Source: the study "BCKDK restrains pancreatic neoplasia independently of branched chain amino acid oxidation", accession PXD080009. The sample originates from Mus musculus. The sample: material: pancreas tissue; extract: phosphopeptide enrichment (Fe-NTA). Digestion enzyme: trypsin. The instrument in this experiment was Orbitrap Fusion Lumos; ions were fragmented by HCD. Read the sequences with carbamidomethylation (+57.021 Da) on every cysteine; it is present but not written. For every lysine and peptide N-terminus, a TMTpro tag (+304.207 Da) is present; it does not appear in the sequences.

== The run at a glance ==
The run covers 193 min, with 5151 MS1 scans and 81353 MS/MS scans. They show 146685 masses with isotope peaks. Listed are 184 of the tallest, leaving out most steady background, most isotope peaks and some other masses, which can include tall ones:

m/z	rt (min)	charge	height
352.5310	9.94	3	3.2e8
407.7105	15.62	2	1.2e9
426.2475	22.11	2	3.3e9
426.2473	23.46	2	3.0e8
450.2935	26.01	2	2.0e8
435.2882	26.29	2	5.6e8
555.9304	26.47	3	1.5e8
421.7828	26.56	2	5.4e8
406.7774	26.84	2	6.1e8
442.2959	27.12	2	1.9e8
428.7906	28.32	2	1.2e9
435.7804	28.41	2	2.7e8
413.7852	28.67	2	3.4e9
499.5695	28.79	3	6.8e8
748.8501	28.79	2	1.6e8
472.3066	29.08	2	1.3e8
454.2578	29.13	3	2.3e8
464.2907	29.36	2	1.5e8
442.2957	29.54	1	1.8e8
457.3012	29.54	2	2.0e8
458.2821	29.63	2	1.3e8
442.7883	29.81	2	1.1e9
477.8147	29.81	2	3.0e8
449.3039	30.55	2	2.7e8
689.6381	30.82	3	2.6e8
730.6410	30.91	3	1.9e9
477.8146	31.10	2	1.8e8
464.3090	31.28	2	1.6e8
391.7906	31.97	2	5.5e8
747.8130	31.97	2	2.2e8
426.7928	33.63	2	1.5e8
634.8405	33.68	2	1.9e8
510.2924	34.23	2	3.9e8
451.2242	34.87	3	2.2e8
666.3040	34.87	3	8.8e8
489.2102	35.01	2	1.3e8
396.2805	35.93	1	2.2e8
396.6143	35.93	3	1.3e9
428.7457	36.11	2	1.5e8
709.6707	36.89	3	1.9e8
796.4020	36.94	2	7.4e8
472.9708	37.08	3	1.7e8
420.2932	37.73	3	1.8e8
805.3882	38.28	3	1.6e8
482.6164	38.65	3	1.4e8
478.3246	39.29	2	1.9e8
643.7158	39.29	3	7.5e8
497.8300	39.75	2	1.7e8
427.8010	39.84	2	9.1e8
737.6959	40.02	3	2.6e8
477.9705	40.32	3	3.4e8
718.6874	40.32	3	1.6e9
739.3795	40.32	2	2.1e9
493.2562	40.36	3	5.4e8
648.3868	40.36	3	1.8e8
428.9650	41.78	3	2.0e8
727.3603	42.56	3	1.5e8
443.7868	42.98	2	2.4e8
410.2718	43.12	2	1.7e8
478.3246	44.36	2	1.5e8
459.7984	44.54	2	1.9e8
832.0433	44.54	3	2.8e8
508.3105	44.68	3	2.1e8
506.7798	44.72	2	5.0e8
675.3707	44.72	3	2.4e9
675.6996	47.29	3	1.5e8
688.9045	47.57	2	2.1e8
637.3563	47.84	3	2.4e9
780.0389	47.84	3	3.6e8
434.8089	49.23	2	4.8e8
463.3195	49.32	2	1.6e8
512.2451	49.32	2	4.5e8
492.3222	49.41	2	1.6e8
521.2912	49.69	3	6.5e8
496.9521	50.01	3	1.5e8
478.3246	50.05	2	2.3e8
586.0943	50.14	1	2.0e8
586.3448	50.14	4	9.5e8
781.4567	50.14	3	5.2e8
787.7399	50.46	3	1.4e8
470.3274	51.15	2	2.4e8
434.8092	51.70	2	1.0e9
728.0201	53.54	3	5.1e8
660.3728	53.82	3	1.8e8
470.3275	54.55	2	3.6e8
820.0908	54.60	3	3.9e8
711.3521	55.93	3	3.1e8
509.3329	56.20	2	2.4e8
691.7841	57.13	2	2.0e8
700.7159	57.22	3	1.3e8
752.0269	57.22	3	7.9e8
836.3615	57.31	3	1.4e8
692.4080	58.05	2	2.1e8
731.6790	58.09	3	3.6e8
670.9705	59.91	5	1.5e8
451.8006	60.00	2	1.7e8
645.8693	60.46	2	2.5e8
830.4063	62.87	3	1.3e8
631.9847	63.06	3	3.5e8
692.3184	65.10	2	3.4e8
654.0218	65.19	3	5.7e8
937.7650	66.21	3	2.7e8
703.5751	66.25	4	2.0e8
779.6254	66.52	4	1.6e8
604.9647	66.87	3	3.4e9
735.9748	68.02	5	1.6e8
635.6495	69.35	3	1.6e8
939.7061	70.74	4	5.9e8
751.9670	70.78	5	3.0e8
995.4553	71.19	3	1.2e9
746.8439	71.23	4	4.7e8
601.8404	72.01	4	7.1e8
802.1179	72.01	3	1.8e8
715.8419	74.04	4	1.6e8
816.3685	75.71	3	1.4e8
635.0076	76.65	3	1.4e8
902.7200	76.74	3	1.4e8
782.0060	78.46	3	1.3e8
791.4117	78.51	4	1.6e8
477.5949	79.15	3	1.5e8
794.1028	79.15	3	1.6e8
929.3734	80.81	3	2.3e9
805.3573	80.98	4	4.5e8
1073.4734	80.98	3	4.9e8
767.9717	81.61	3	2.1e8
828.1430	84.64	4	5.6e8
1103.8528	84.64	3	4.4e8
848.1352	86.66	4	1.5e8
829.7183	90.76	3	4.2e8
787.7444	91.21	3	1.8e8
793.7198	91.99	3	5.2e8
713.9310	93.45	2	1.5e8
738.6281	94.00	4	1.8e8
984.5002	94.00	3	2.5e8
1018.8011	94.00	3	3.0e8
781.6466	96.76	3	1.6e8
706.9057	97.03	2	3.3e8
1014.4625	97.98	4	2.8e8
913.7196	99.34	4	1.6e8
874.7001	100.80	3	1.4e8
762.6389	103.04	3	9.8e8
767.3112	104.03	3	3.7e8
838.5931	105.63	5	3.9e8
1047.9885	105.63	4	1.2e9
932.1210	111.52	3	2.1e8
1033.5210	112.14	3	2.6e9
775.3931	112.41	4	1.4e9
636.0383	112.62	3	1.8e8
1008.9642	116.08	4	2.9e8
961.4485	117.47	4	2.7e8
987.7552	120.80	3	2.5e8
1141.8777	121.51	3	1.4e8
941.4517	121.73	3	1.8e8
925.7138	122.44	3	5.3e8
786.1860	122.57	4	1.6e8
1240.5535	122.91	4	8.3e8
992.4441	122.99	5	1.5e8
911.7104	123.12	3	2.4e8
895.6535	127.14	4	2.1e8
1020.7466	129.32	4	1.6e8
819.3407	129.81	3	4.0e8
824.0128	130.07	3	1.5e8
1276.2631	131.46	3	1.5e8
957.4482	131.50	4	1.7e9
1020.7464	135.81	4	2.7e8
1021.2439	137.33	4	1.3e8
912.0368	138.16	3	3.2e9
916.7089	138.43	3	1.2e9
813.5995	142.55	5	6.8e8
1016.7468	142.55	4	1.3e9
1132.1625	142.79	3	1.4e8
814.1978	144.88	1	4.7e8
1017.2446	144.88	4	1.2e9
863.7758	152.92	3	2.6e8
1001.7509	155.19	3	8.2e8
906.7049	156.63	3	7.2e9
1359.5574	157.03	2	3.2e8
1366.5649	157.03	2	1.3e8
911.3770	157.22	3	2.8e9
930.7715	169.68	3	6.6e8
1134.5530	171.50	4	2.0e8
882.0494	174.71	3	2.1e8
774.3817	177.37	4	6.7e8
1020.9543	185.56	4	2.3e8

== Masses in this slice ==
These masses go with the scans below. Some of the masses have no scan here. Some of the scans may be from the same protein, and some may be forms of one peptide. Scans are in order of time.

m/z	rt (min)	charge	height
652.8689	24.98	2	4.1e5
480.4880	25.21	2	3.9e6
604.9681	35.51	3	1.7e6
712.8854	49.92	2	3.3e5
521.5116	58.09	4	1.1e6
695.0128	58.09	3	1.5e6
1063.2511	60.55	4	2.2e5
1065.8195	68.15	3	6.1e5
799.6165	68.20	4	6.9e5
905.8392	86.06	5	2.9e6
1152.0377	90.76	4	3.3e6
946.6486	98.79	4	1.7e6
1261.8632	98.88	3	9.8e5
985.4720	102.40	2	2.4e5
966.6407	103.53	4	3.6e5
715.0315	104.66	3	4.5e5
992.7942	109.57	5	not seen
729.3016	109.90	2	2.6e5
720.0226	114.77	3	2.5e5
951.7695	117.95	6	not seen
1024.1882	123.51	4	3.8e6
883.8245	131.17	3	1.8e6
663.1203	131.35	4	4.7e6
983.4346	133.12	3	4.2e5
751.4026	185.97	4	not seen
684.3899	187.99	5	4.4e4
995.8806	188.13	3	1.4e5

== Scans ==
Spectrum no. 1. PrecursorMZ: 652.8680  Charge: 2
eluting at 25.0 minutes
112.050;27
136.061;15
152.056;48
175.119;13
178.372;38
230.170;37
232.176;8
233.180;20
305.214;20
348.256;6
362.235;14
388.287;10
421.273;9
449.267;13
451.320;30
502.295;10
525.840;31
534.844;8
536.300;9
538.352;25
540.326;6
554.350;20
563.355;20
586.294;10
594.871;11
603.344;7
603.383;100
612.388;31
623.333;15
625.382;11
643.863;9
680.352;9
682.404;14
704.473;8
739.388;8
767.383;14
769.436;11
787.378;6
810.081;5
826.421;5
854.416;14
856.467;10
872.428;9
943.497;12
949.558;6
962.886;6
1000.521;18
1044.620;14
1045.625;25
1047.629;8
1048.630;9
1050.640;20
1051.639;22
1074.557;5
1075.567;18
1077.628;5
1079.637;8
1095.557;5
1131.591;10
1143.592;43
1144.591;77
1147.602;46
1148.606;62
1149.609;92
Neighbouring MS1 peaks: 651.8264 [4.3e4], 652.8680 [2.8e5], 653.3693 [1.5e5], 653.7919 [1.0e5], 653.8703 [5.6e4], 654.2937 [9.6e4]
Labelled peaks:
* 451.320 = y1 +K
* 538.352 = y2 +S
* 625.382 = y3 +S
* 682.404 = y4 +G
* 769.436 = y5 +S
* 856.467 = y6 +S
* 943.497 = y7 +S
* 362.235 = b1 +G
* 449.267 = b2 +S
* 536.300 = b3 +S
* 623.333 = b4 +S
* 680.352 = b5 +G
* 767.383 = b6 +S
* 854.416 = b7 +S
* 421.273 = a2
* 739.388 = a6
* 826.421 = a7
* 643.863 = precursor-H2O^2
* 305.214 = whole tag
Best match: GSSSGSSK
Match probability: 0.99
Lower-ranked matches: -
Protein: Protein canopy homolog 3 (Cnpy3, Q9DAU1)

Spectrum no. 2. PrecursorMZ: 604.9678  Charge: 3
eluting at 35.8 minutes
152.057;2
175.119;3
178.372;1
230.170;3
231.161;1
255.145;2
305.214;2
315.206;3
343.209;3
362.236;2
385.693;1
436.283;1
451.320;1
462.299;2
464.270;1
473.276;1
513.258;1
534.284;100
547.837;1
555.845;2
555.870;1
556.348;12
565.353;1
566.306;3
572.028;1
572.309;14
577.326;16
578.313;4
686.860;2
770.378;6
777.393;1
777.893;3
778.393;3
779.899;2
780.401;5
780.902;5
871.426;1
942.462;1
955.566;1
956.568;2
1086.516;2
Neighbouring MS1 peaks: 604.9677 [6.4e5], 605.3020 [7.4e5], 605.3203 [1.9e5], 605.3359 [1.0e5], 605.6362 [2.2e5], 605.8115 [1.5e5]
Labelled peaks:
* 175.119 = y1 +R
* 343.209 = y3 +AP
* 770.378 = y7
* 385.693 = y7^2
* 1086.516 = y11
* 231.161 = b1^2 +R
* 255.145 = y2-NH3
* 315.206 = b3-H3PO4^2
* 473.276 = b7-H3PO4^2
* 513.258 = b7-H2O^2
* 686.860 = b11-H3PO4^2
* 572.309 = precursor-H3PO4^3
* 305.214 = whole tag
Best match: RVS[Phospho]GSATPNSEAPR
Match probability: 0.98
Lower-ranked matches: -
Protein: ATP-dependent RNA helicase DDX51 (Ddx51, Q6P9R1)

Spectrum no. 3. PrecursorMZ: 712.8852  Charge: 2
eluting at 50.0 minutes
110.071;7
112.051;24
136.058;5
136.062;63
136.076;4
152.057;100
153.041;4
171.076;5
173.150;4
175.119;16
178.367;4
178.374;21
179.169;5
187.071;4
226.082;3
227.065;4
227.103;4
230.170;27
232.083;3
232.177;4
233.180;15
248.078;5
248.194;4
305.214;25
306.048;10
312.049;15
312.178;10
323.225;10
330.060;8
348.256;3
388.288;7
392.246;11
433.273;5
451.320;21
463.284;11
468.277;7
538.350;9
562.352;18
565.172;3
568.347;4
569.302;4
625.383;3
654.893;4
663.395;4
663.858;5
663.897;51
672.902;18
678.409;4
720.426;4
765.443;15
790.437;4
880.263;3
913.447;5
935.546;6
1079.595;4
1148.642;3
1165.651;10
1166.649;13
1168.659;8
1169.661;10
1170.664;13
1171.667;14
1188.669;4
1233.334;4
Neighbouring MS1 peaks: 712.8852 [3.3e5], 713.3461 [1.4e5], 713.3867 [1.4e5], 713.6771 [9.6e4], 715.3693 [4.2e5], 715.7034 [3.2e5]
Labelled peaks:
* 451.320 = y1 +K
* 538.350 = y2 +S
* 392.246 = b1 +S
* 463.284 = b2 +A
* 562.352 = b3 +V
* 720.426 = b5 +SA
* 678.409 = y4-H3PO4
* 765.443 = y5-H3PO4
* 935.546 = y7-H3PO4
* 468.277 = y7-H3PO4^2
* 663.897 = precursor-H3PO4^2
* 305.214 = whole tag
Best match: SAVSAS[Phospho]SK
Match probability: 0.50
Lower-ranked matches: SAVS[Phospho]ASSK, probability 0.50
Protein: Cytochrome b-c1 complex subunit 7 (Uqcrb, Q9D855)

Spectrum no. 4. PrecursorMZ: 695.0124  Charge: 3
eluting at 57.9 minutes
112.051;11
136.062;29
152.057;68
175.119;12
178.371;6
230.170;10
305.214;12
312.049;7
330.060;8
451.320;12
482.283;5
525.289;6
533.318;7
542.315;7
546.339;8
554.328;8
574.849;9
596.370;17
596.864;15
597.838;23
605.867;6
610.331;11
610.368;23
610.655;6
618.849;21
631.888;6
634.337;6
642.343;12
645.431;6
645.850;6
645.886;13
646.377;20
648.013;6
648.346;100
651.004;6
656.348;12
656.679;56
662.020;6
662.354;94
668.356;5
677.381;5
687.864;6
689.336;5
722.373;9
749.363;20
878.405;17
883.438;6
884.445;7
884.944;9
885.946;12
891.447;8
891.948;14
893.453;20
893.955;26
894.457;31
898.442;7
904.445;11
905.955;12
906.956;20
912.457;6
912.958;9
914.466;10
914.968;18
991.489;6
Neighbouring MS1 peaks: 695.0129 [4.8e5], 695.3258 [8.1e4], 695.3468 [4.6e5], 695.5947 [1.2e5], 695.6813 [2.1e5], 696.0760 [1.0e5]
Labelled peaks:
* 175.119 = y1 +R
* 542.315 = y4 +PRN
* 634.337 = b3 +AEE
* 749.363 = b4 +D
* 878.405 = b5 +E
* 991.489 = b6 +I
* 687.864 = b9^2 +LNR
* 525.289 = y4-NH3
* 554.328 = y9-H3PO4^2
* 618.849 = y10-H3PO4^2
* 722.373 = b10-H3PO4^2
* 662.354 = precursor-H3PO4^3
* 689.336 = precursor-NH3^3
* 305.214 = whole tag
Best match: AEEDEILNRS[Phospho]PRNR
Match probability: 0.99
Lower-ranked matches: -
Protein: Calnexin (Canx, P35564)

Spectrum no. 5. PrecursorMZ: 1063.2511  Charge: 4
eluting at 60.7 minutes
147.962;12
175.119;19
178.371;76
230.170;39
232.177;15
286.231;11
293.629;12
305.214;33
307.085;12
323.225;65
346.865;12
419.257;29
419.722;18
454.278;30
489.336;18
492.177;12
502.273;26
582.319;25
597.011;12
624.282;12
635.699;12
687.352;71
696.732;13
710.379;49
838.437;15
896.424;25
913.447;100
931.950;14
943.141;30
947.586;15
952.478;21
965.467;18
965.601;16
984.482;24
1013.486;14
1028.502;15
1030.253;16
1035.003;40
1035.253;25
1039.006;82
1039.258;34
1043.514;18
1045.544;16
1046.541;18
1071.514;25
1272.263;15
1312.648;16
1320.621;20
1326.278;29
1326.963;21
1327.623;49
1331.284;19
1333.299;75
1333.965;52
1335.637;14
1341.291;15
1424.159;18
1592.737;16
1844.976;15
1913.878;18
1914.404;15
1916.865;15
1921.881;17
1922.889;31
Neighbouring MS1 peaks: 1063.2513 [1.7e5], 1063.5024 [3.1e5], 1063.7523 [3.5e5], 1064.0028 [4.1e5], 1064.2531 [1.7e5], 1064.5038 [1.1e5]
Labelled peaks: no ion series assigned
Best match: unassigned

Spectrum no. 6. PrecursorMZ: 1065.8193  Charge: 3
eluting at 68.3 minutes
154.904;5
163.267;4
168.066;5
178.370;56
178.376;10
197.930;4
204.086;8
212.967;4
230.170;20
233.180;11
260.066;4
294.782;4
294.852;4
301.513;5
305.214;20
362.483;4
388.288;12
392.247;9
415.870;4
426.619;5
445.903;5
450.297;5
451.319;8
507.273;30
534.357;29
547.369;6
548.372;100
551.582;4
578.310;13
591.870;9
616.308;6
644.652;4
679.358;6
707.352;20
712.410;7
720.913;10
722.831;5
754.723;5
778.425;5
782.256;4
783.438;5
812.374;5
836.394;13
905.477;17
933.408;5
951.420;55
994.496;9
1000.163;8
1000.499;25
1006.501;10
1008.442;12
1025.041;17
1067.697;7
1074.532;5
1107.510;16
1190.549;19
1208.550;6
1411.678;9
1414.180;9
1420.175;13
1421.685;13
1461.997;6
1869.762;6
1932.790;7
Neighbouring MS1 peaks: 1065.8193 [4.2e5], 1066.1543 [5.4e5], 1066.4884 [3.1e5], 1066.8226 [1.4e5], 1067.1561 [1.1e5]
Labelled peaks:
* 451.319 = y1 +K
* 548.372 = y2 +P
* 1067.697 = y4 +SK
* 534.357 = y4^2
* 591.870 = y5^2 +D
* 720.913 = y7^2 +EE
* 778.425 = y8^2 +D
* 392.247 = b1 +S
* 507.273 = b2 +D
* 578.310 = b3 +A
* 707.352 = b4 +E
* 836.394 = b5 +E
* 951.420 = b6 +D
* 1008.442 = b7 +G
* 1107.510 = b8 +V
* 905.477 = y11-H3PO4^2
* 933.408 = b6-H2O
* 1190.549 = b9-H3PO4
* 679.358 = a4
* 305.214 = whole tag
Best match: SDAEEDGVT[Phospho]GS[Phospho]QDEEDSKPK
Match probability: 0.99
Lower-ranked matches: -
Protein: Calnexin (Canx, P35564)

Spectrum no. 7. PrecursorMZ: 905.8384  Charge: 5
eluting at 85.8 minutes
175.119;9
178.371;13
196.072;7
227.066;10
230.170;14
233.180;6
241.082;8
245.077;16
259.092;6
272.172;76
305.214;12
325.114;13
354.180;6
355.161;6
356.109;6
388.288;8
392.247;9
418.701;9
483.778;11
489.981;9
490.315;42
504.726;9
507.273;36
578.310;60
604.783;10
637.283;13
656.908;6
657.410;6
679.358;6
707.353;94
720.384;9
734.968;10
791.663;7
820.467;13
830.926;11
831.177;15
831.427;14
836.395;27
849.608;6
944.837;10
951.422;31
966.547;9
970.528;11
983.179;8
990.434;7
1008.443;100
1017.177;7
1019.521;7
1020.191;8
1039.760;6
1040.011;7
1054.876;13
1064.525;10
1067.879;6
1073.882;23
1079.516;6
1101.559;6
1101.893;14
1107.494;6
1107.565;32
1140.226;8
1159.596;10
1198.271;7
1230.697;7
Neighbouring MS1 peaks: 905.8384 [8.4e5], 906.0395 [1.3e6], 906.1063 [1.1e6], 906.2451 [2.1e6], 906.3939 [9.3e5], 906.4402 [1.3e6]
Relative to scan 6, this peptide measures about 1329.72 Da heavier. Shared peaks include scan 6's b1, b2, b3, b4, b5, b6 and b7.
Labelled peaks:
* 175.119 = y1 +R
* 272.172 = y2 +P
* 355.161 = y5^2 +NRS[Phospho]
* 1064.525 = y8 +EIL
* 1019.521 = y14^2
* 1140.226 = y24^3
* 392.247 = b1 +S
* 507.273 = b2 +D
* 578.310 = b3 +A
* 707.353 = b4 +E
* 836.395 = b5 +E
* 951.422 = b6 +D
* 1008.443 = b7 +G
* 966.547 = y8-H3PO4
* 483.778 = y8-H3PO4^2
* 970.528 = y14-H3PO4^2
* 990.434 = b7-H2O
* 679.358 = a4
* 227.066 = internal ED-H2O
* 241.082 = internal EE-H2O
* 245.077 = internal ED
* 259.092 = internal EE
* 305.214 = whole tag
Best match: SDAEEDGVTGSQDEEDSKPKAEEDEILNRS[Phospho]PR
Match probability: 0.90
Lower-ranked matches: -
Protein: Calnexin (Canx, P35564)

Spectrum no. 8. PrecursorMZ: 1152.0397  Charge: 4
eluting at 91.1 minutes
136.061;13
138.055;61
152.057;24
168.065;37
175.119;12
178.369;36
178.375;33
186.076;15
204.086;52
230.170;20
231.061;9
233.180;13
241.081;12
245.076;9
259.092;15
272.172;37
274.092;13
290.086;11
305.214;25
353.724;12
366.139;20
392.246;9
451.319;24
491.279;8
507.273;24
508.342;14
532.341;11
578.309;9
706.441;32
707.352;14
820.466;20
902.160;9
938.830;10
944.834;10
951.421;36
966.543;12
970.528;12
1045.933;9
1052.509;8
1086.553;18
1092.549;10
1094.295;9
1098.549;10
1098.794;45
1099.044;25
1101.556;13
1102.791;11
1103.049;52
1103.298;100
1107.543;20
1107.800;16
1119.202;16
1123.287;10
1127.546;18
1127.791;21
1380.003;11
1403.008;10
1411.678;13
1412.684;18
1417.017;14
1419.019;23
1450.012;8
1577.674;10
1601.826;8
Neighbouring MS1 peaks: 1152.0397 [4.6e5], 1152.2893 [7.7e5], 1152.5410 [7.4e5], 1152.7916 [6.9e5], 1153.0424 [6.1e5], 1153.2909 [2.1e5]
Labelled peaks:
* 175.119 = y1 +R
* 272.172 = y2 +P
* 392.246 = b1 +S
* 507.273 = b2 +D
* 578.309 = b3 +A
* 707.352 = b4 +E
* 951.421 = b6 +ED
* 966.543 = y8-H3PO4
* 970.528 = y14-H3PO4^2
* 1577.674 = b13-H3PO4
* 1127.546 = precursor-H3PO4^4
* 305.214 = whole tag
* 1127.791 = precursor-H3PO4^4 isotope
Best match: SDAEEDGVTGS[Phospho]QDEEDSKPKAEEDEILNRS[Phospho]PR
Match probability: 0.40
Lower-ranked matches: SDAEEDGVTGSQDEEDS[Phospho]KPKAEEDEILNRS[Phospho]PR, probability 0.30; SDAEEDGVT[Phospho]GSQDEEDSKPKAEEDEILNRS[Phospho]PR, probability 0.20
Protein: Calnexin (Canx, P35564)

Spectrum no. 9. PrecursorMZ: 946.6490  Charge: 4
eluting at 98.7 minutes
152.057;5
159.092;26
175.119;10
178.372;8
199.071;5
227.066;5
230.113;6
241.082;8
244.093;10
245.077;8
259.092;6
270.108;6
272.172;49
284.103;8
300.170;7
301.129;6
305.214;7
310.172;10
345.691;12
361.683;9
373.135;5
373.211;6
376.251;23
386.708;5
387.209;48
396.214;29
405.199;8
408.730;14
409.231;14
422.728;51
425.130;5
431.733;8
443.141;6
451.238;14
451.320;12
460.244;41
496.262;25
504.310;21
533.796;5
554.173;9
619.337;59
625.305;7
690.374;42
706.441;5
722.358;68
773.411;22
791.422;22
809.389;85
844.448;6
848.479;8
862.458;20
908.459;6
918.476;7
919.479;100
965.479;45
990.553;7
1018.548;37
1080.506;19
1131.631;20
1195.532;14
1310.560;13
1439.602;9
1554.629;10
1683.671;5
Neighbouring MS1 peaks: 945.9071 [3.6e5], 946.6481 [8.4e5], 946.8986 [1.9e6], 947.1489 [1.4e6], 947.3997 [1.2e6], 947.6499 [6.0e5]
Labelled peaks:
* 175.119 = y1 +R
* 272.172 = y2 +P
* 409.231 = y3 +H
* 496.262 = y4 +S
* 625.305 = y5 +E
* 722.358 = y6 +P
* 361.683 = y6^2
* 809.389 = y7 +S
* 405.199 = y7^2
* 908.459 = y8 +V
* 965.479 = y9 +G
* 1080.506 = y10 +D
* 1195.532 = y11 +D
* 1310.560 = y12 +D
* 1439.602 = y13 +E
* 1554.629 = y14 +D
* 1683.671 = y15 +E
* 376.251 = b1 +A
* 504.310 = b2 +Q
* 619.337 = b3 +D
* 690.374 = b4 +A
* 791.422 = b5 +T
* 862.458 = b6 +A
* 919.479 = b7 +G
* 1018.548 = b8 +V
* 1131.631 = b9 +L
* 773.411 = b5-H2O
* 844.448 = b6-H2O
* 990.553 = a8
* 227.066 = internal ED-H2O
* 230.113 = internal TAG
* 241.082 = internal EE-H2O
* 244.093 = internal QD
* 245.077 = internal ED
* 259.092 = internal EE
* 300.170 = internal LW
* 301.129 = internal WN
* 373.135 = internal NEE
* 159.092 = immonium W
* 305.214 = whole tag
Best match: AQDATAGVLWNEEDT[Phospho]DEDEDDDGVSPESHPR
Match probability: 0.99
Lower-ranked matches: -
Protein: 28S rRNA (cytosine-C(5))-methyltransferase (Nop2, Q922K7)

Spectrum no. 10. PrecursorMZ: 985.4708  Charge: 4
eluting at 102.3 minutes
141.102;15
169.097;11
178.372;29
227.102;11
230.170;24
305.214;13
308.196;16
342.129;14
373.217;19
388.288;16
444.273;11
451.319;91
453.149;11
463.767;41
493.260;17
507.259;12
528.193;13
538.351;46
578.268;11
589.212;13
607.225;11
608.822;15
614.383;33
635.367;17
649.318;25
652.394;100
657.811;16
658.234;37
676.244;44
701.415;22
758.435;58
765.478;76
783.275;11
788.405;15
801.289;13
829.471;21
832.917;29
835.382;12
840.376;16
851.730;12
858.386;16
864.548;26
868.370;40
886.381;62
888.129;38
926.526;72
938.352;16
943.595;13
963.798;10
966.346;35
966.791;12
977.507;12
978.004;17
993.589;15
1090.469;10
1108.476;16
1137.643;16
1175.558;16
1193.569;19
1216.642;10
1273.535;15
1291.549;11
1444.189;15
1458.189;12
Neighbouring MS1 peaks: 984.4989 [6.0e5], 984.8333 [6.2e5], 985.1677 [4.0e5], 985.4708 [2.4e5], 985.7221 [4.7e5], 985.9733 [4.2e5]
Labelled peaks:
* 451.319 = y1 +K
* 614.383 = y2 +Y
* 701.415 = y3 +S
* 758.435 = y4 +G
* 829.471 = y5 +A
* 926.526 = y6 +P
* 463.767 = y6^2
* 507.259 = b6^2
* 657.811 = b8^2 +WD
* 373.217 = b4-H3PO4^2
* 1216.642 = b8-H3PO4
* 608.822 = b8-H3PO4^2
* 1458.189 = b24-H3PO4^2
* 305.214 = whole tag
Best match: TRNS[Phospho]GIWDSPELDRNPAEEASSSEPAGSYK
Match probability: 0.60
Lower-ranked matches: T[Phospho]RNSGIWDSPELDRNPAEEASSSEPAGSYK, probability 0.30
Protein: Rho guanine nucleotide exchange factor 11 (Arhgef11, Q68FM7)

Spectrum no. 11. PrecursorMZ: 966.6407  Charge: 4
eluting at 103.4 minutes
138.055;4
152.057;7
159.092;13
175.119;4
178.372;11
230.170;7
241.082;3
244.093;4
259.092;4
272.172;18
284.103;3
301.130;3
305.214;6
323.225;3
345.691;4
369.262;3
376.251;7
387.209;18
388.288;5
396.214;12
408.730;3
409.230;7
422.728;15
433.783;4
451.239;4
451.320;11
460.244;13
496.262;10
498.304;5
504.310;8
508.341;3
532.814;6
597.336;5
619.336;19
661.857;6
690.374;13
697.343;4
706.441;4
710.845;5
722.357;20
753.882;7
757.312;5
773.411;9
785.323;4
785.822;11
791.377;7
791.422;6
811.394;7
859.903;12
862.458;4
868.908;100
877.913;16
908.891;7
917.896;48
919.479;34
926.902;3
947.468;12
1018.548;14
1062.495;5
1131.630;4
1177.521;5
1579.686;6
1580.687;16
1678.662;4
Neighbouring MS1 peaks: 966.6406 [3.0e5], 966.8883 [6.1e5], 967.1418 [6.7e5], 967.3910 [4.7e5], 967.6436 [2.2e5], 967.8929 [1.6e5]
Relative to scan 9, the neutral mass is about 79.97 Da heavier. The peaks in common include that scan's b7, b8, b9, y1, y2, y3, y4 and y6.
Labelled peaks:
* 175.119 = y1 +R
* 272.172 = y2 +P
* 409.230 = y3 +H
* 496.262 = y4 +S
* 722.357 = y6 +PE
* 376.251 = b1 +A
* 504.310 = b2 +Q
* 619.336 = b3 +D
* 690.374 = b4 +A
* 791.422 = b5 +T
* 862.458 = b6 +A
* 919.479 = b7 +G
* 1018.548 = b8 +V
* 1131.630 = b9 +L
* 791.377 = y7-H3PO4
* 947.468 = y9-H3PO4
* 1062.495 = y10-H3PO4
* 1177.521 = y11-H3PO4
* 773.411 = b5-H2O
* 159.092 = immonium W
* 305.214 = whole tag
Best match: AQDATAGVLWNEEDT[Phospho]DEDEDDDGVS[Phospho]PESHPR
Match probability: 0.99
Lower-ranked matches: -
Protein: 28S rRNA (cytosine-C(5))-methyltransferase (Nop2, Q922K7)

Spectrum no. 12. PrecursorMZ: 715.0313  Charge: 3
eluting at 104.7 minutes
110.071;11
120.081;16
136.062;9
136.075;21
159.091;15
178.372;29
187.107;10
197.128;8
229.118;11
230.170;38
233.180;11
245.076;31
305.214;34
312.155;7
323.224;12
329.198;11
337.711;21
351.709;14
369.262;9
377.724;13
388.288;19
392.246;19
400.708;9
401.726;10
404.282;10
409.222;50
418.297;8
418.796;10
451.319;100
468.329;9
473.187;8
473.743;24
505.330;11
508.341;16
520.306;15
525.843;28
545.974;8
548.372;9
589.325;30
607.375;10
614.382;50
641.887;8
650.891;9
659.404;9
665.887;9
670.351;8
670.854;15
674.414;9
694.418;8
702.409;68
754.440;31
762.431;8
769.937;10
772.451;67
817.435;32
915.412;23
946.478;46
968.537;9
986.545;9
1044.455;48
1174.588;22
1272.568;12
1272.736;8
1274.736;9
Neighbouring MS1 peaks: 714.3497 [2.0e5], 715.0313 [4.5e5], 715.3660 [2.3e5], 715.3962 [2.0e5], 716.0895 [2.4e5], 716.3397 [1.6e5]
Labelled peaks:
* 451.319 = y1 +K
* 614.382 = y2 +Y
* 772.451 = y4 +GT
* 986.545 = y6 +DV
* 392.246 = b1 +S
* 520.306 = b2 +Q
* 915.412 = b5 +S[Phospho]ID
* 1044.455 = b6 +E
* 1272.568 = b8 +ID
* 754.440 = y4-H2O
* 377.724 = y4-H2O^2
* 968.537 = y6-H2O
* 589.325 = b3-H3PO4
* 702.409 = b4-H3PO4
* 817.435 = b5-H3PO4
* 946.478 = b6-H3PO4
* 1174.588 = b8-H3PO4
* 229.118 = internal ID
* 245.076 = internal DE
* 473.187 = internal DEID
* 136.075 = immonium Y
* 305.214 = whole tag
Best match: SQS[Phospho]IDEIDVGTYK
Match probability: 0.99
Lower-ranked matches: -
Protein: Leucine-rich repeat-containing protein 7 (Lrrc7, Q80TE7)

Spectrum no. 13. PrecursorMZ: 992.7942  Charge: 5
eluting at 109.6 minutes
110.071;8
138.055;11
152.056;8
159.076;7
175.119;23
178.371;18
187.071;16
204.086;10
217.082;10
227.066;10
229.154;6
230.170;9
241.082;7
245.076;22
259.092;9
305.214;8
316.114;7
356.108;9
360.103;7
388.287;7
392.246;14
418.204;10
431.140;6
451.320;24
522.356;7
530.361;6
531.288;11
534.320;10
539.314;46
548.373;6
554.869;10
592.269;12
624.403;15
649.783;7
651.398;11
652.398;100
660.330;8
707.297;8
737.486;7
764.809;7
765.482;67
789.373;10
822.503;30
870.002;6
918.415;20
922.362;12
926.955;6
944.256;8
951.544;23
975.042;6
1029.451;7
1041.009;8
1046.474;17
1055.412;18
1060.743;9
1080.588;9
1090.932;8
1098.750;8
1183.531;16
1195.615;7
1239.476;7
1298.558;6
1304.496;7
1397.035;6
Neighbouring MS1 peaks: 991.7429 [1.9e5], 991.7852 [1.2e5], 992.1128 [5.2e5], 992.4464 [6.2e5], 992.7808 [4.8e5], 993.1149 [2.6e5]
Labelled peaks:
* 175.119 = y1 +R
* 418.204 = y4 +GAD
* 531.288 = y5 +L
* 660.330 = y6 +E
* 789.373 = y7 +E
* 918.415 = y8 +E
* 1046.474 = y9 +Q
* 1183.531 = y10 +H
* 592.269 = y10^2
* 1298.558 = y11 +D
* 649.783 = y11^2
* 707.297 = y12^2 +D
* 764.809 = y13^2 +D
* 922.362 = y16^2 +AED
* 1055.412 = y18^2 +HE
* 1090.932 = y19^2 +A
* 1239.476 = y21^2 +CH
* 1397.035 = y23^2 +WE
* 392.246 = b1 +S
* 539.314 = b2 +F
* 652.398 = b3 +L
* 765.482 = b4 +L
* 822.503 = b5 +G
* 951.544 = b6 +E
* 1080.588 = b7 +E
* 1195.615 = b8 +D
* 1029.451 = y9-NH3
* 624.403 = a3
* 737.486 = a4
* 159.076 = internal GE-CO
* 187.071 = internal GE
* 217.082 = internal ED-CO
* 227.066 = internal ED-H2O
* 241.082 = internal EE-H2O
* 245.076 = internal ED
* 259.092 = internal EE
* 316.114 = internal GEE
* 360.103 = internal DED
* 431.140 = internal GEED
* 110.071 = immonium H
* 305.214 = whole tag
Best match: SFLLGEEDEDEDS[Phospho]STEWECHAHEAEDDDDHQEEELGADR
Match probability: 0.40
Lower-ranked matches: SFLLGEEDEDEDSS[Phospho]TEWECHAHEAEDDDDHQEEELGADR, probability 0.40; SFLLGEEDEDEDSST[Phospho]EWECHAHEAEDDDDHQEEELGADR, probability 0.15
Protein: Putative ribosome-binding factor A, mitochondrial (Rbfa, Q6P3B9)

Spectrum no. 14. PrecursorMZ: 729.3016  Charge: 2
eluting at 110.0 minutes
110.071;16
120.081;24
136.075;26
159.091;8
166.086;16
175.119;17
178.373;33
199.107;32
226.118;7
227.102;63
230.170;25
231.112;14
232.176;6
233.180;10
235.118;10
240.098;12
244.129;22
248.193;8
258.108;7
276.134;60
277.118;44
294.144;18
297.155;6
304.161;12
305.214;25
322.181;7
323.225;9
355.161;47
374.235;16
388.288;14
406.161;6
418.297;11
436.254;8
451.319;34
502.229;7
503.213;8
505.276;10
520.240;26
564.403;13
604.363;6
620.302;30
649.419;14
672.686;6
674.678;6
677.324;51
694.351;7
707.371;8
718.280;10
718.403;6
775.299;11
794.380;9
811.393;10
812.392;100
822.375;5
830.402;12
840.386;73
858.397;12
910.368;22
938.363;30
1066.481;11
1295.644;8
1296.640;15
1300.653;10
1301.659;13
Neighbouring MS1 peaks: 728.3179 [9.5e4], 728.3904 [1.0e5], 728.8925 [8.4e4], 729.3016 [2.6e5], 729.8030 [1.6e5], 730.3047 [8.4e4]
Labelled peaks:
* 166.086 = y1 +F
* 294.144 = y2 +Q
* 520.240 = y4 +PE
* 718.280 = b3 +S[Phospho]MD
* 775.299 = b4 +G
* 938.363 = b5 +Y
* 276.134 = y2-H2O
* 277.118 = y2-NH3
* 406.161 = y3-NH3
* 502.229 = y4-H2O
* 503.213 = y4-NH3
* 505.276 = b2-H3PO4
* 620.302 = b3-H3PO4
* 677.324 = b4-H3PO4
* 840.386 = b5-H3PO4
* 1066.481 = b7-H3PO4
* 910.368 = a5
* 355.161 = internal PEQ
* 120.081 = immonium F
* 136.075 = immonium Y
* 305.214 = whole tag
Best match: S[Phospho]MDGYPEQF
Match probability: 0.99
Lower-ranked matches: -
Protein: Leucine-rich repeat-containing protein 7 (Lrrc7, Q80TE7)

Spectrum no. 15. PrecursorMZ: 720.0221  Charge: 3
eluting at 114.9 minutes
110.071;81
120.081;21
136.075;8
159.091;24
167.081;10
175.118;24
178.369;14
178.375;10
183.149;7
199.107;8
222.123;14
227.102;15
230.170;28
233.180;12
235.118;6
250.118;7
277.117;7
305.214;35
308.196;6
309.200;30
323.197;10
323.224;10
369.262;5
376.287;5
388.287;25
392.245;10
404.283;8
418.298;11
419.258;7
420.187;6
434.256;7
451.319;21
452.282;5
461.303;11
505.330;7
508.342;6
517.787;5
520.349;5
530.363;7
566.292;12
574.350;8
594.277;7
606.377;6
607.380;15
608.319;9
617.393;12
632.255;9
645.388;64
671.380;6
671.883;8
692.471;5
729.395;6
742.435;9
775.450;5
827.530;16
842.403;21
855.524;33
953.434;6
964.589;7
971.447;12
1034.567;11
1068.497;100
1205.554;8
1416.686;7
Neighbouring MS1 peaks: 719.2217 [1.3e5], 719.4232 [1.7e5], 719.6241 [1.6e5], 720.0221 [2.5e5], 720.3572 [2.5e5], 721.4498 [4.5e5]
Labelled peaks:
* 175.118 = y1 +R
* 566.292 = y4 +EVY
* 842.403 = y6 +FE
* 971.447 = y7 +E
* 1068.497 = y8 +P
* 1205.554 = y9 +H
* 392.245 = b1 +S
* 505.330 = b2 +L
* 953.434 = y7-H2O
* 594.277 = y9-H2O^2
* 574.350 = b3-H3PO4
* 645.388 = b4-H3PO4
* 742.435 = b5-H3PO4
* 855.524 = b6-H3PO4
* 199.107 = internal PE-CO
* 227.102 = internal PE
* 235.118 = internal HP
* 277.117 = internal EF
* 632.255 = internal PEFEE
* 110.071 = immonium H
* 120.081 = immonium F
* 136.075 = immonium Y
* 305.214 = whole tag
Best match: SLS[Phospho]APLHPEFEEVYR
Match probability: 0.99
Lower-ranked matches: -
Protein: Coiled-coil domain-containing protein 92 (Ccdc92, Q8VDN4)

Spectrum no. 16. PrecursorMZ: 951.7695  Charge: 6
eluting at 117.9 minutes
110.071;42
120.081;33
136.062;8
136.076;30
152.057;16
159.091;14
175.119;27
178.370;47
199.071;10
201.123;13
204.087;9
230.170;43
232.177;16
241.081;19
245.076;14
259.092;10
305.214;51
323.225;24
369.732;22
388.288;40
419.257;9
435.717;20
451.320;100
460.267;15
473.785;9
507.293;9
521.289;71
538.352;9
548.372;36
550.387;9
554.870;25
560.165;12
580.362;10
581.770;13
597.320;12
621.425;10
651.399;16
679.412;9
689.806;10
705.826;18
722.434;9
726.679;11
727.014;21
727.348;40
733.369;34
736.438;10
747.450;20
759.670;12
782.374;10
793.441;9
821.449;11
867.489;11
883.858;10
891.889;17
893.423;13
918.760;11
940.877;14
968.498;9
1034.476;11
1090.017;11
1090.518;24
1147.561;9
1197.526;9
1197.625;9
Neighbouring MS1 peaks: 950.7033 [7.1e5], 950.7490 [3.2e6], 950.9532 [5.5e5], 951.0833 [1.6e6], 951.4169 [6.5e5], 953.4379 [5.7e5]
Labelled peaks:
* 451.320 = y1 +K
* 550.387 = y2 +V
* 621.425 = y3 +A
* 883.858 = b12^2
* 940.877 = b13^2 +N
* 705.826 = b10-H3PO4^2
* 891.889 = b13-H3PO4^2
* 110.071 = immonium H
* 120.081 = immonium F
* 305.214 = whole tag
Best match: SQLDDHPES[Phospho]DEENFVDVGDDSDDEKFTDADKETAT[Phospho]DAVK
Match probability: 0.20
Lower-ranked matches: SQLDDHPES[Phospho]DEENFVDVGDDSDDEKFTDADKET[Phospho]ATDAVK, probability 0.15; SQLDDHPES[Phospho]DEENFVDVGDDS[Phospho]DDEKFTDADKETATDAVK, probability 0.10; S[Phospho]QLDDHPESDEENFVDVGDDSDDEKFTDADKETAT[Phospho]DAVK, probability 0.05
Protein: CCAAT/enhancer-binding protein zeta (Cebpz, A0A0R4J046), if the peptide is right

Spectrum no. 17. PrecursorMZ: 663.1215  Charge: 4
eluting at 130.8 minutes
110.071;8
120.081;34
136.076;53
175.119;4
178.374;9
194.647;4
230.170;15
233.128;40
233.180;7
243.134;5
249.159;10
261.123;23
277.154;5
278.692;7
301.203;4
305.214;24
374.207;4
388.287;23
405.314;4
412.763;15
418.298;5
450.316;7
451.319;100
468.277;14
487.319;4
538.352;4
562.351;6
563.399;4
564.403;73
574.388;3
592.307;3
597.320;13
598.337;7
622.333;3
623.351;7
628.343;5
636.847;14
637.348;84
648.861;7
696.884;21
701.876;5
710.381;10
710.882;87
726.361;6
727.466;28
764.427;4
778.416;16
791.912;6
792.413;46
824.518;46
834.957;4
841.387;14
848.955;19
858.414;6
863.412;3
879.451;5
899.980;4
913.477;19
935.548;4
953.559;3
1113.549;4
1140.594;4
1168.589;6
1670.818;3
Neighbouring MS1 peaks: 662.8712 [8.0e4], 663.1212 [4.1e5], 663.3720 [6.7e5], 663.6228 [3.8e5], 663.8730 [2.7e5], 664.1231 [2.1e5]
Labelled peaks:
* 451.319 = y1 +K
* 564.403 = y2 +L
* 727.466 = y3 +Y
* 824.518 = y4 +P
* 412.763 = y4^2
* 953.559 = y5 +E
* 468.277 = b1 +Y
* 597.320 = b2 +E
* 726.361 = b3 +E
* 841.387 = b4 +D
* 637.348 = b5^2 +K
* 710.882 = b6^2 +F
* 792.413 = b7^2 +Y
* 848.955 = b8^2 +L
* 913.477 = b9^2 +E
* 935.548 = y5-H2O
* 628.343 = b5-H2O^2
* 701.876 = b6-H2O^2
* 233.128 = internal PY-CO
* 243.134 = internal LE
* 249.159 = internal YL-CO
* 261.123 = internal PY
* 277.154 = internal YL
* 374.207 = internal PYL
* 120.081 = immonium F
* 136.076 = immonium Y
* 305.214 = whole tag
Best match: YEEDKFYLEPYLK
Match probability: 0.99
Lower-ranked matches: -
Protein: Cytochrome b-c1 complex subunit 7 (Uqcrb, Q9D855)

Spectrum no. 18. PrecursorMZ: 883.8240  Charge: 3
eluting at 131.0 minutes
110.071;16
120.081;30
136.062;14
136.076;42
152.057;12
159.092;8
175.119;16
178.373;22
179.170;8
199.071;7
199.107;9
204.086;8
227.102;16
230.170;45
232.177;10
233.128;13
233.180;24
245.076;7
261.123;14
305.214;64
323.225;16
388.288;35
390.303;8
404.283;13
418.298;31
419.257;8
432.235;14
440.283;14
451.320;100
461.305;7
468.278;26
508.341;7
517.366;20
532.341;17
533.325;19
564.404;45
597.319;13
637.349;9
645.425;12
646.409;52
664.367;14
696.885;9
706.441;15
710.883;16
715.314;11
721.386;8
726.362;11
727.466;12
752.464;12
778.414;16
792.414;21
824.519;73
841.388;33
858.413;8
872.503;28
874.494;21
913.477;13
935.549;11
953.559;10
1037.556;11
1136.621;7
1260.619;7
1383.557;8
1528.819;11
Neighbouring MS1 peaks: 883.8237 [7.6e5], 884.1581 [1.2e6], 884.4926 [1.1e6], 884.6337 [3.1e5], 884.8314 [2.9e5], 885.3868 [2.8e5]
The same neutral mass as scan 17, at another charge and at about the same time. Recurring here: that scan's b6^2, b7^2, b9^2, y1, y2, y3, y4 and y5.
Labelled peaks:
* 451.320 = y1 +K
* 564.404 = y2 +L
* 727.466 = y3 +Y
* 824.519 = y4 +P
* 953.559 = y5 +E
* 468.278 = b1 +Y
* 597.319 = b2 +E
* 726.362 = b3 +E
* 841.388 = b4 +D
* 637.349 = b5^2 +K
* 710.883 = b6^2 +F
* 792.414 = b7^2 +Y
* 913.477 = b9^2 +LE
* 935.549 = y5-H2O
* 440.283 = a1
* 120.081 = immonium F
* 136.076 = immonium Y
* 305.214 = whole tag
Best match: YEEDKFYLEPYLK
Match probability: 0.99
Lower-ranked matches: -
Protein: Cytochrome b-c1 complex subunit 7 (Uqcrb, Q9D855)

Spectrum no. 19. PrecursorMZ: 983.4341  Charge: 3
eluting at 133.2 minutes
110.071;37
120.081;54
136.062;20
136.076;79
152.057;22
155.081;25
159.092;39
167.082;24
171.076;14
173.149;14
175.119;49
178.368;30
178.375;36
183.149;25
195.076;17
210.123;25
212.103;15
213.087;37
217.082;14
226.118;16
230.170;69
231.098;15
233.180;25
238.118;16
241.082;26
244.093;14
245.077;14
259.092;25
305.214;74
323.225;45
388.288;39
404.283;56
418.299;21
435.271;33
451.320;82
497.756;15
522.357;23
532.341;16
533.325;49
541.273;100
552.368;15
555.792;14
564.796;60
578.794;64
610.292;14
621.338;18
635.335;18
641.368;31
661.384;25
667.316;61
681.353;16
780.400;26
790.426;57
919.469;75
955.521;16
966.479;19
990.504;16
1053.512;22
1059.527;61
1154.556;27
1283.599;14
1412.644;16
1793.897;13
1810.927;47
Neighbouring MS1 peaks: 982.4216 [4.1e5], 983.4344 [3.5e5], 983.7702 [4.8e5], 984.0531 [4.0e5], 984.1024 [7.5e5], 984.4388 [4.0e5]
Labelled peaks:
* 175.119 = y1 +R
* 541.273 = y5
* 404.283 = b1 +V
* 533.325 = b2 +E
* 661.384 = b3 +Q
* 790.426 = b4 +E
* 919.469 = b5 +E
* 990.504 = b6 +A
* 610.292 = y6-H3PO4
* 667.316 = y7-H3PO4
* 780.400 = y8-H3PO4
* 966.479 = y9-H3PO4
* 1053.512 = y10-H3PO4
* 1154.556 = y11-H3PO4
* 1283.599 = y12-H3PO4
* 1412.644 = y13-H3PO4
* 1059.527 = b7-H3PO4
* 159.092 = immonium W
* 305.214 = whole tag
Best match: VEQEEAS[Phospho]PLAEETSWLGS[Phospho]PGPDR
Match probability: 0.99
Lower-ranked matches: -
Protein: Zinc finger with KRAB and SCAN domains 4 (Zkscan4, Q5SZT6)

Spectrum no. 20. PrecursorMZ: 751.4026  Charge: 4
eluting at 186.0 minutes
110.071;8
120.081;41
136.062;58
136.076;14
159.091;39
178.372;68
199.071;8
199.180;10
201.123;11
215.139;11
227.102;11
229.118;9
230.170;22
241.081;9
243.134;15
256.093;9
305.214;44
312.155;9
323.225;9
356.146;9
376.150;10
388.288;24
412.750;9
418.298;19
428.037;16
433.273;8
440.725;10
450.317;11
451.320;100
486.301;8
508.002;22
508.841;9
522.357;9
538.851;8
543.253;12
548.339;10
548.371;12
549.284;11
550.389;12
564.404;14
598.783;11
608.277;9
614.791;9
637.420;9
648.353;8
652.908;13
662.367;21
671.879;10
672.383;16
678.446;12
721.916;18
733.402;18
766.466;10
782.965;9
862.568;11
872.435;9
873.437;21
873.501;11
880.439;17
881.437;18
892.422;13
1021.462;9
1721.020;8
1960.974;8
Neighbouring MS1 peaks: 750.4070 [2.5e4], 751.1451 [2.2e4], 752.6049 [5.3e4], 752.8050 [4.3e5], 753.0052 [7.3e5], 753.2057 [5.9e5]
Labelled peaks:
* 451.320 = y1 +K
* 564.404 = y2 +I
* 678.446 = y3 +N
* 862.568 = y5 +LA
* 549.284 = b2 +ED
* 662.367 = b3 +I
* 733.402 = b4 +A
* 880.439 = b5 +M[Oxidation]
* 120.081 = immonium F
* 159.091 = immonium W
* 305.214 = whole tag
* 881.437 = b5 isotope
Best match: EDIAM[Oxidation]WEVN[Deamidated]EAFSVVVLANIK
Match probability: 0.85
Lower-ranked matches: EDIAM[Oxidation]WEVNEAFSVVVLANIK via the M+1 peak, probability 0.05
Protein: Acetyl-CoA acetyltransferase, mitochondrial (Acat1, Q8QZT1)

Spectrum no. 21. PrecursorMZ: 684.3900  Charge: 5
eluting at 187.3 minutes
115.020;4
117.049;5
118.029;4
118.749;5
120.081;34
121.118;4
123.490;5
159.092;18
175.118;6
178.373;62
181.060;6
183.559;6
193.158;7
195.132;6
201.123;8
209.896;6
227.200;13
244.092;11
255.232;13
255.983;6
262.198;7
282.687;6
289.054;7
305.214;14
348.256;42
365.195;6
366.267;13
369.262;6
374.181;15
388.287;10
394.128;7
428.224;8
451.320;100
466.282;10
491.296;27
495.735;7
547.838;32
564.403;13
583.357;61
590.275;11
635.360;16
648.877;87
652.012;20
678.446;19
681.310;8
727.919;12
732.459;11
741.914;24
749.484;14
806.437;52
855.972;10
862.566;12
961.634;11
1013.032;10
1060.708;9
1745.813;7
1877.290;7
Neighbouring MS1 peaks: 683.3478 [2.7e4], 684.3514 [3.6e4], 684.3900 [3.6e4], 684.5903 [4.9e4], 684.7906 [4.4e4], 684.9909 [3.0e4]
Compared with scan 20, this peptide measures about 415.33 Da heavier. The peaks in common include scan 20's y1, y2, y3 and y5.
Labelled peaks:
* 451.320 = y1 +K
* 564.403 = y2 +I
* 678.446 = y3 +N
* 749.484 = y4 +A
* 862.566 = y5 +L
* 961.634 = y6 +V
* 1060.708 = y7 +V
* 369.262 = b1^2 +K
* 491.296 = b3^2 +ED
* 547.838 = b4^2 +I
* 583.357 = b5^2 +A
* 648.877 = b6^2 +M
* 741.914 = b7^2 +W
* 806.437 = b8^2 +E
* 855.972 = b9^2 +V
* 1013.032 = b12^2 +NEA
* 732.459 = y4-NH3
* 244.092 = internal NE
* 120.081 = immonium F
* 159.092 = immonium W
* 305.214 = whole tag
Best match: KEDIAMWEVNEAFSVVVLANIK
Match probability: 0.99
Lower-ranked matches: -
Protein: Acetyl-CoA acetyltransferase, mitochondrial (Acat1, Q8QZT1)

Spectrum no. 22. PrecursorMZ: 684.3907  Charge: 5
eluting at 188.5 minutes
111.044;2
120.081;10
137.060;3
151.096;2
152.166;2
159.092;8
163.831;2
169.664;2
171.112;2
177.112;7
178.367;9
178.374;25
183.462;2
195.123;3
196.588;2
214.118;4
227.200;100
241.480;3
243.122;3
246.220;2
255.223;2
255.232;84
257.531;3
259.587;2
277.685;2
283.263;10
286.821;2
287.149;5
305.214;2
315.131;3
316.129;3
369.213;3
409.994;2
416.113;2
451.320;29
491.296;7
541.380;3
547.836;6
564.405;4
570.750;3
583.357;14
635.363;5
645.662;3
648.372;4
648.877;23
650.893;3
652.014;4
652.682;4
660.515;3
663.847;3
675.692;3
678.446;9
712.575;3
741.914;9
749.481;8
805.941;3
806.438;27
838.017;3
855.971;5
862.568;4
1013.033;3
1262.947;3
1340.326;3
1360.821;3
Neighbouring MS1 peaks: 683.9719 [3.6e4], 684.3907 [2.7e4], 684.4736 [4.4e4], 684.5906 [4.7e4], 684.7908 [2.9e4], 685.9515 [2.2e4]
The same precursor as scan 21. Shared peaks include scan 21's b8^2, b9^2, b12^2, y1, y2, y3, y4 and y5.
Labelled peaks:
* 451.320 = y1 +K
* 564.405 = y2 +I
* 678.446 = y3 +N
* 749.481 = y4 +A
* 862.568 = y5 +L
* 491.296 = b3^2 +KED
* 547.836 = b4^2 +I
* 583.357 = b5^2 +A
* 648.877 = b6^2 +M
* 741.914 = b7^2 +W
* 806.438 = b8^2 +E
* 855.971 = b9^2 +V
* 1013.033 = b12^2 +NEA
* 315.131 = internal NEA
* 120.081 = immonium F
* 159.092 = immonium W
* 305.214 = whole tag
Best match: KEDIAMWEVNEAFSVVVLANIK
Match probability: 0.99
Lower-ranked matches: -
Protein: Acetyl-CoA acetyltransferase, mitochondrial (Acat1, Q8QZT1)

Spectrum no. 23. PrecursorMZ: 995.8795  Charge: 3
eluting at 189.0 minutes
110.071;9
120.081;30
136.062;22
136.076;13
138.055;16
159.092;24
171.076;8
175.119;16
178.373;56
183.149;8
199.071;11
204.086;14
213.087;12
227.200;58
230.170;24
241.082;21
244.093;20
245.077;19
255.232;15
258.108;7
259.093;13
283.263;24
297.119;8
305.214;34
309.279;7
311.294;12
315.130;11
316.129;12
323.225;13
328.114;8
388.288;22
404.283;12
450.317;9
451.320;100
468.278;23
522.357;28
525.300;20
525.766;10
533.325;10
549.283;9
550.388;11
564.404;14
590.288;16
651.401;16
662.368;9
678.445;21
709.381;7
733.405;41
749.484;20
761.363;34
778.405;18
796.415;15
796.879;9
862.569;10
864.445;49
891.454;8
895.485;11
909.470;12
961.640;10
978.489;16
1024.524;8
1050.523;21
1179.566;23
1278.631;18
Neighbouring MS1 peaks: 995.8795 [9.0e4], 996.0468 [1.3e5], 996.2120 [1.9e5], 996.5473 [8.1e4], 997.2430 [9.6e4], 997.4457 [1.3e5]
Relative to scan 21, the neutral mass is about 432.30 Da lighter. The peaks in common include that scan's y1, y2, y3, y4, y5 and y6.
Labelled peaks:
* 451.320 = y1 +K
* 564.404 = y2 +I
* 678.445 = y3 +N
* 749.484 = y4 +A
* 862.569 = y5 +L
* 961.640 = y6 +V
* 549.283 = b2 +ED
* 662.368 = b3 +I
* 733.405 = b4 +A
* 864.445 = b5 +M
* 1050.523 = b6 +W
* 1179.566 = b7 +E
* 1278.631 = b8 +V
* 297.119 = internal NEA-H2O
* 315.130 = internal NEA
* 120.081 = immonium F
* 159.092 = immonium W
* 305.214 = whole tag
Best match: EDIAMWEVNEAFSVVVLANIK
Match probability: 0.99
Lower-ranked matches: -
Protein: Acetyl-CoA acetyltransferase, mitochondrial (Acat1, Q8QZT1)

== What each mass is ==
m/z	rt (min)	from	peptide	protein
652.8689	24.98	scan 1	GSSSGSSK	Cnpy3
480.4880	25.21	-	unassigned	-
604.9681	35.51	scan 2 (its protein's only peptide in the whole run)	RVS[Phospho]GSATPNSEAPR	Ddx51 (rests on one peptide)
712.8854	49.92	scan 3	SAVSAS[Phospho]SK (site uncertain)	Uqcrb
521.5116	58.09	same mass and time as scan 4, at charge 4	AEEDEILNRS[Phospho]PRNR	Canx
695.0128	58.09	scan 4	AEEDEILNRS[Phospho]PRNR	Canx
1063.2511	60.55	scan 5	unassigned	-
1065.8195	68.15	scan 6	SDAEEDGVT[Phospho]GS[Phospho]QDEEDSKPK	Canx
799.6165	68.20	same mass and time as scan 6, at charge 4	SDAEEDGVT[Phospho]GS[Phospho]QDEEDSKPK	Canx
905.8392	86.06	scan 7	SDAEEDGVTGSQDEEDSKPKAEEDEILNRS[Phospho]PR	Canx
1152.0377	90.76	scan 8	SDAEEDGVTGS[Phospho]QDEEDSKPKAEEDEILNRS[Phospho]PR (site uncertain)	Canx
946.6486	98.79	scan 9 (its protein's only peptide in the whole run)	AQDATAGVLWNEEDT[Phospho]DEDEDDDGVSPESHPR	Nop2 (rests on one peptide)
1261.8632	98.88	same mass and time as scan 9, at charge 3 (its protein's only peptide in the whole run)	AQDATAGVLWNEEDT[Phospho]DEDEDDDGVSPESHPR	Nop2 (rests on one peptide)
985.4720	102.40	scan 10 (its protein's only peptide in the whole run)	TRNS[Phospho]GIWDSPELDRNPAEEASSSEPAGSYK (site uncertain)	Arhgef11 (rests on one peptide)
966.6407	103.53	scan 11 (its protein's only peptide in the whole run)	AQDATAGVLWNEEDT[Phospho]DEDEDDDGVS[Phospho]PESHPR	Nop2 (rests on one peptide)
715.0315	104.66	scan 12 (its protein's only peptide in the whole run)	SQS[Phospho]IDEIDVGTYK	Lrrc7 (rests on one peptide)
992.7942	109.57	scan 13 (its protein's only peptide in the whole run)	SFLLGEEDEDEDS[Phospho]STEWECHAHEAEDDDDHQEEELGADR (site uncertain)	Rbfa (rests on one peptide)
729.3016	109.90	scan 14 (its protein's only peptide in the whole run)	S[Phospho]MDGYPEQF	Lrrc7 (rests on one peptide)
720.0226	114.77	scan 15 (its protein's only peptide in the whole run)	SLS[Phospho]APLHPEFEEVYR	Ccdc92 (rests on one peptide)
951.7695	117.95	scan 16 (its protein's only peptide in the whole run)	SQLDDHPES[Phospho]DEENFVDVGDDSDDEKFTDADKETAT[Phospho]DAVK (only a guess)	Cebpz, if the peptide is right (rests on one peptide)
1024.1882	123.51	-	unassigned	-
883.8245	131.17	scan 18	YEEDKFYLEPYLK	Uqcrb
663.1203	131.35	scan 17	YEEDKFYLEPYLK	Uqcrb
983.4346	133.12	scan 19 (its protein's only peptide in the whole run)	VEQEEAS[Phospho]PLAEETSWLGS[Phospho]PGPDR	Zkscan4 (rests on one peptide)
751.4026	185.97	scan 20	EDIAM[Oxidation]WEVN[Deamidated]EAFSVVVLANIK	Acat1
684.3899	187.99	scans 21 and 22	KEDIAMWEVNEAFSVVVLANIK	Acat1
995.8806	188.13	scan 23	EDIAMWEVNEAFSVVVLANIK	Acat1

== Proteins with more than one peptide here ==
- Scans 3, 17 and 18: 2 peptides of Cytochrome b-c1 complex subunit 7 (Uqcrb, Q9D855). These scans cover residues 5-12 and 84-96 of its 111 residues.
- Scans 4, 6, 7 and 8: 3 peptides of Calnexin (Canx, P35564). These scans cover residues 553-586 of its 591 residues.
- Scans 12 and 14: 2 peptides of Leucine-rich repeat-containing protein 7 (Lrrc7, Q80TE7). These scans cover residues 947-959 and 1392-1400 of its 1490 residues.
- Scans 20, 21, 22 and 23: 2 peptides of Acetyl-CoA acetyltransferase, mitochondrial (Acat1, Q8QZT1). These scans cover residues 341-362 of its 424 residues.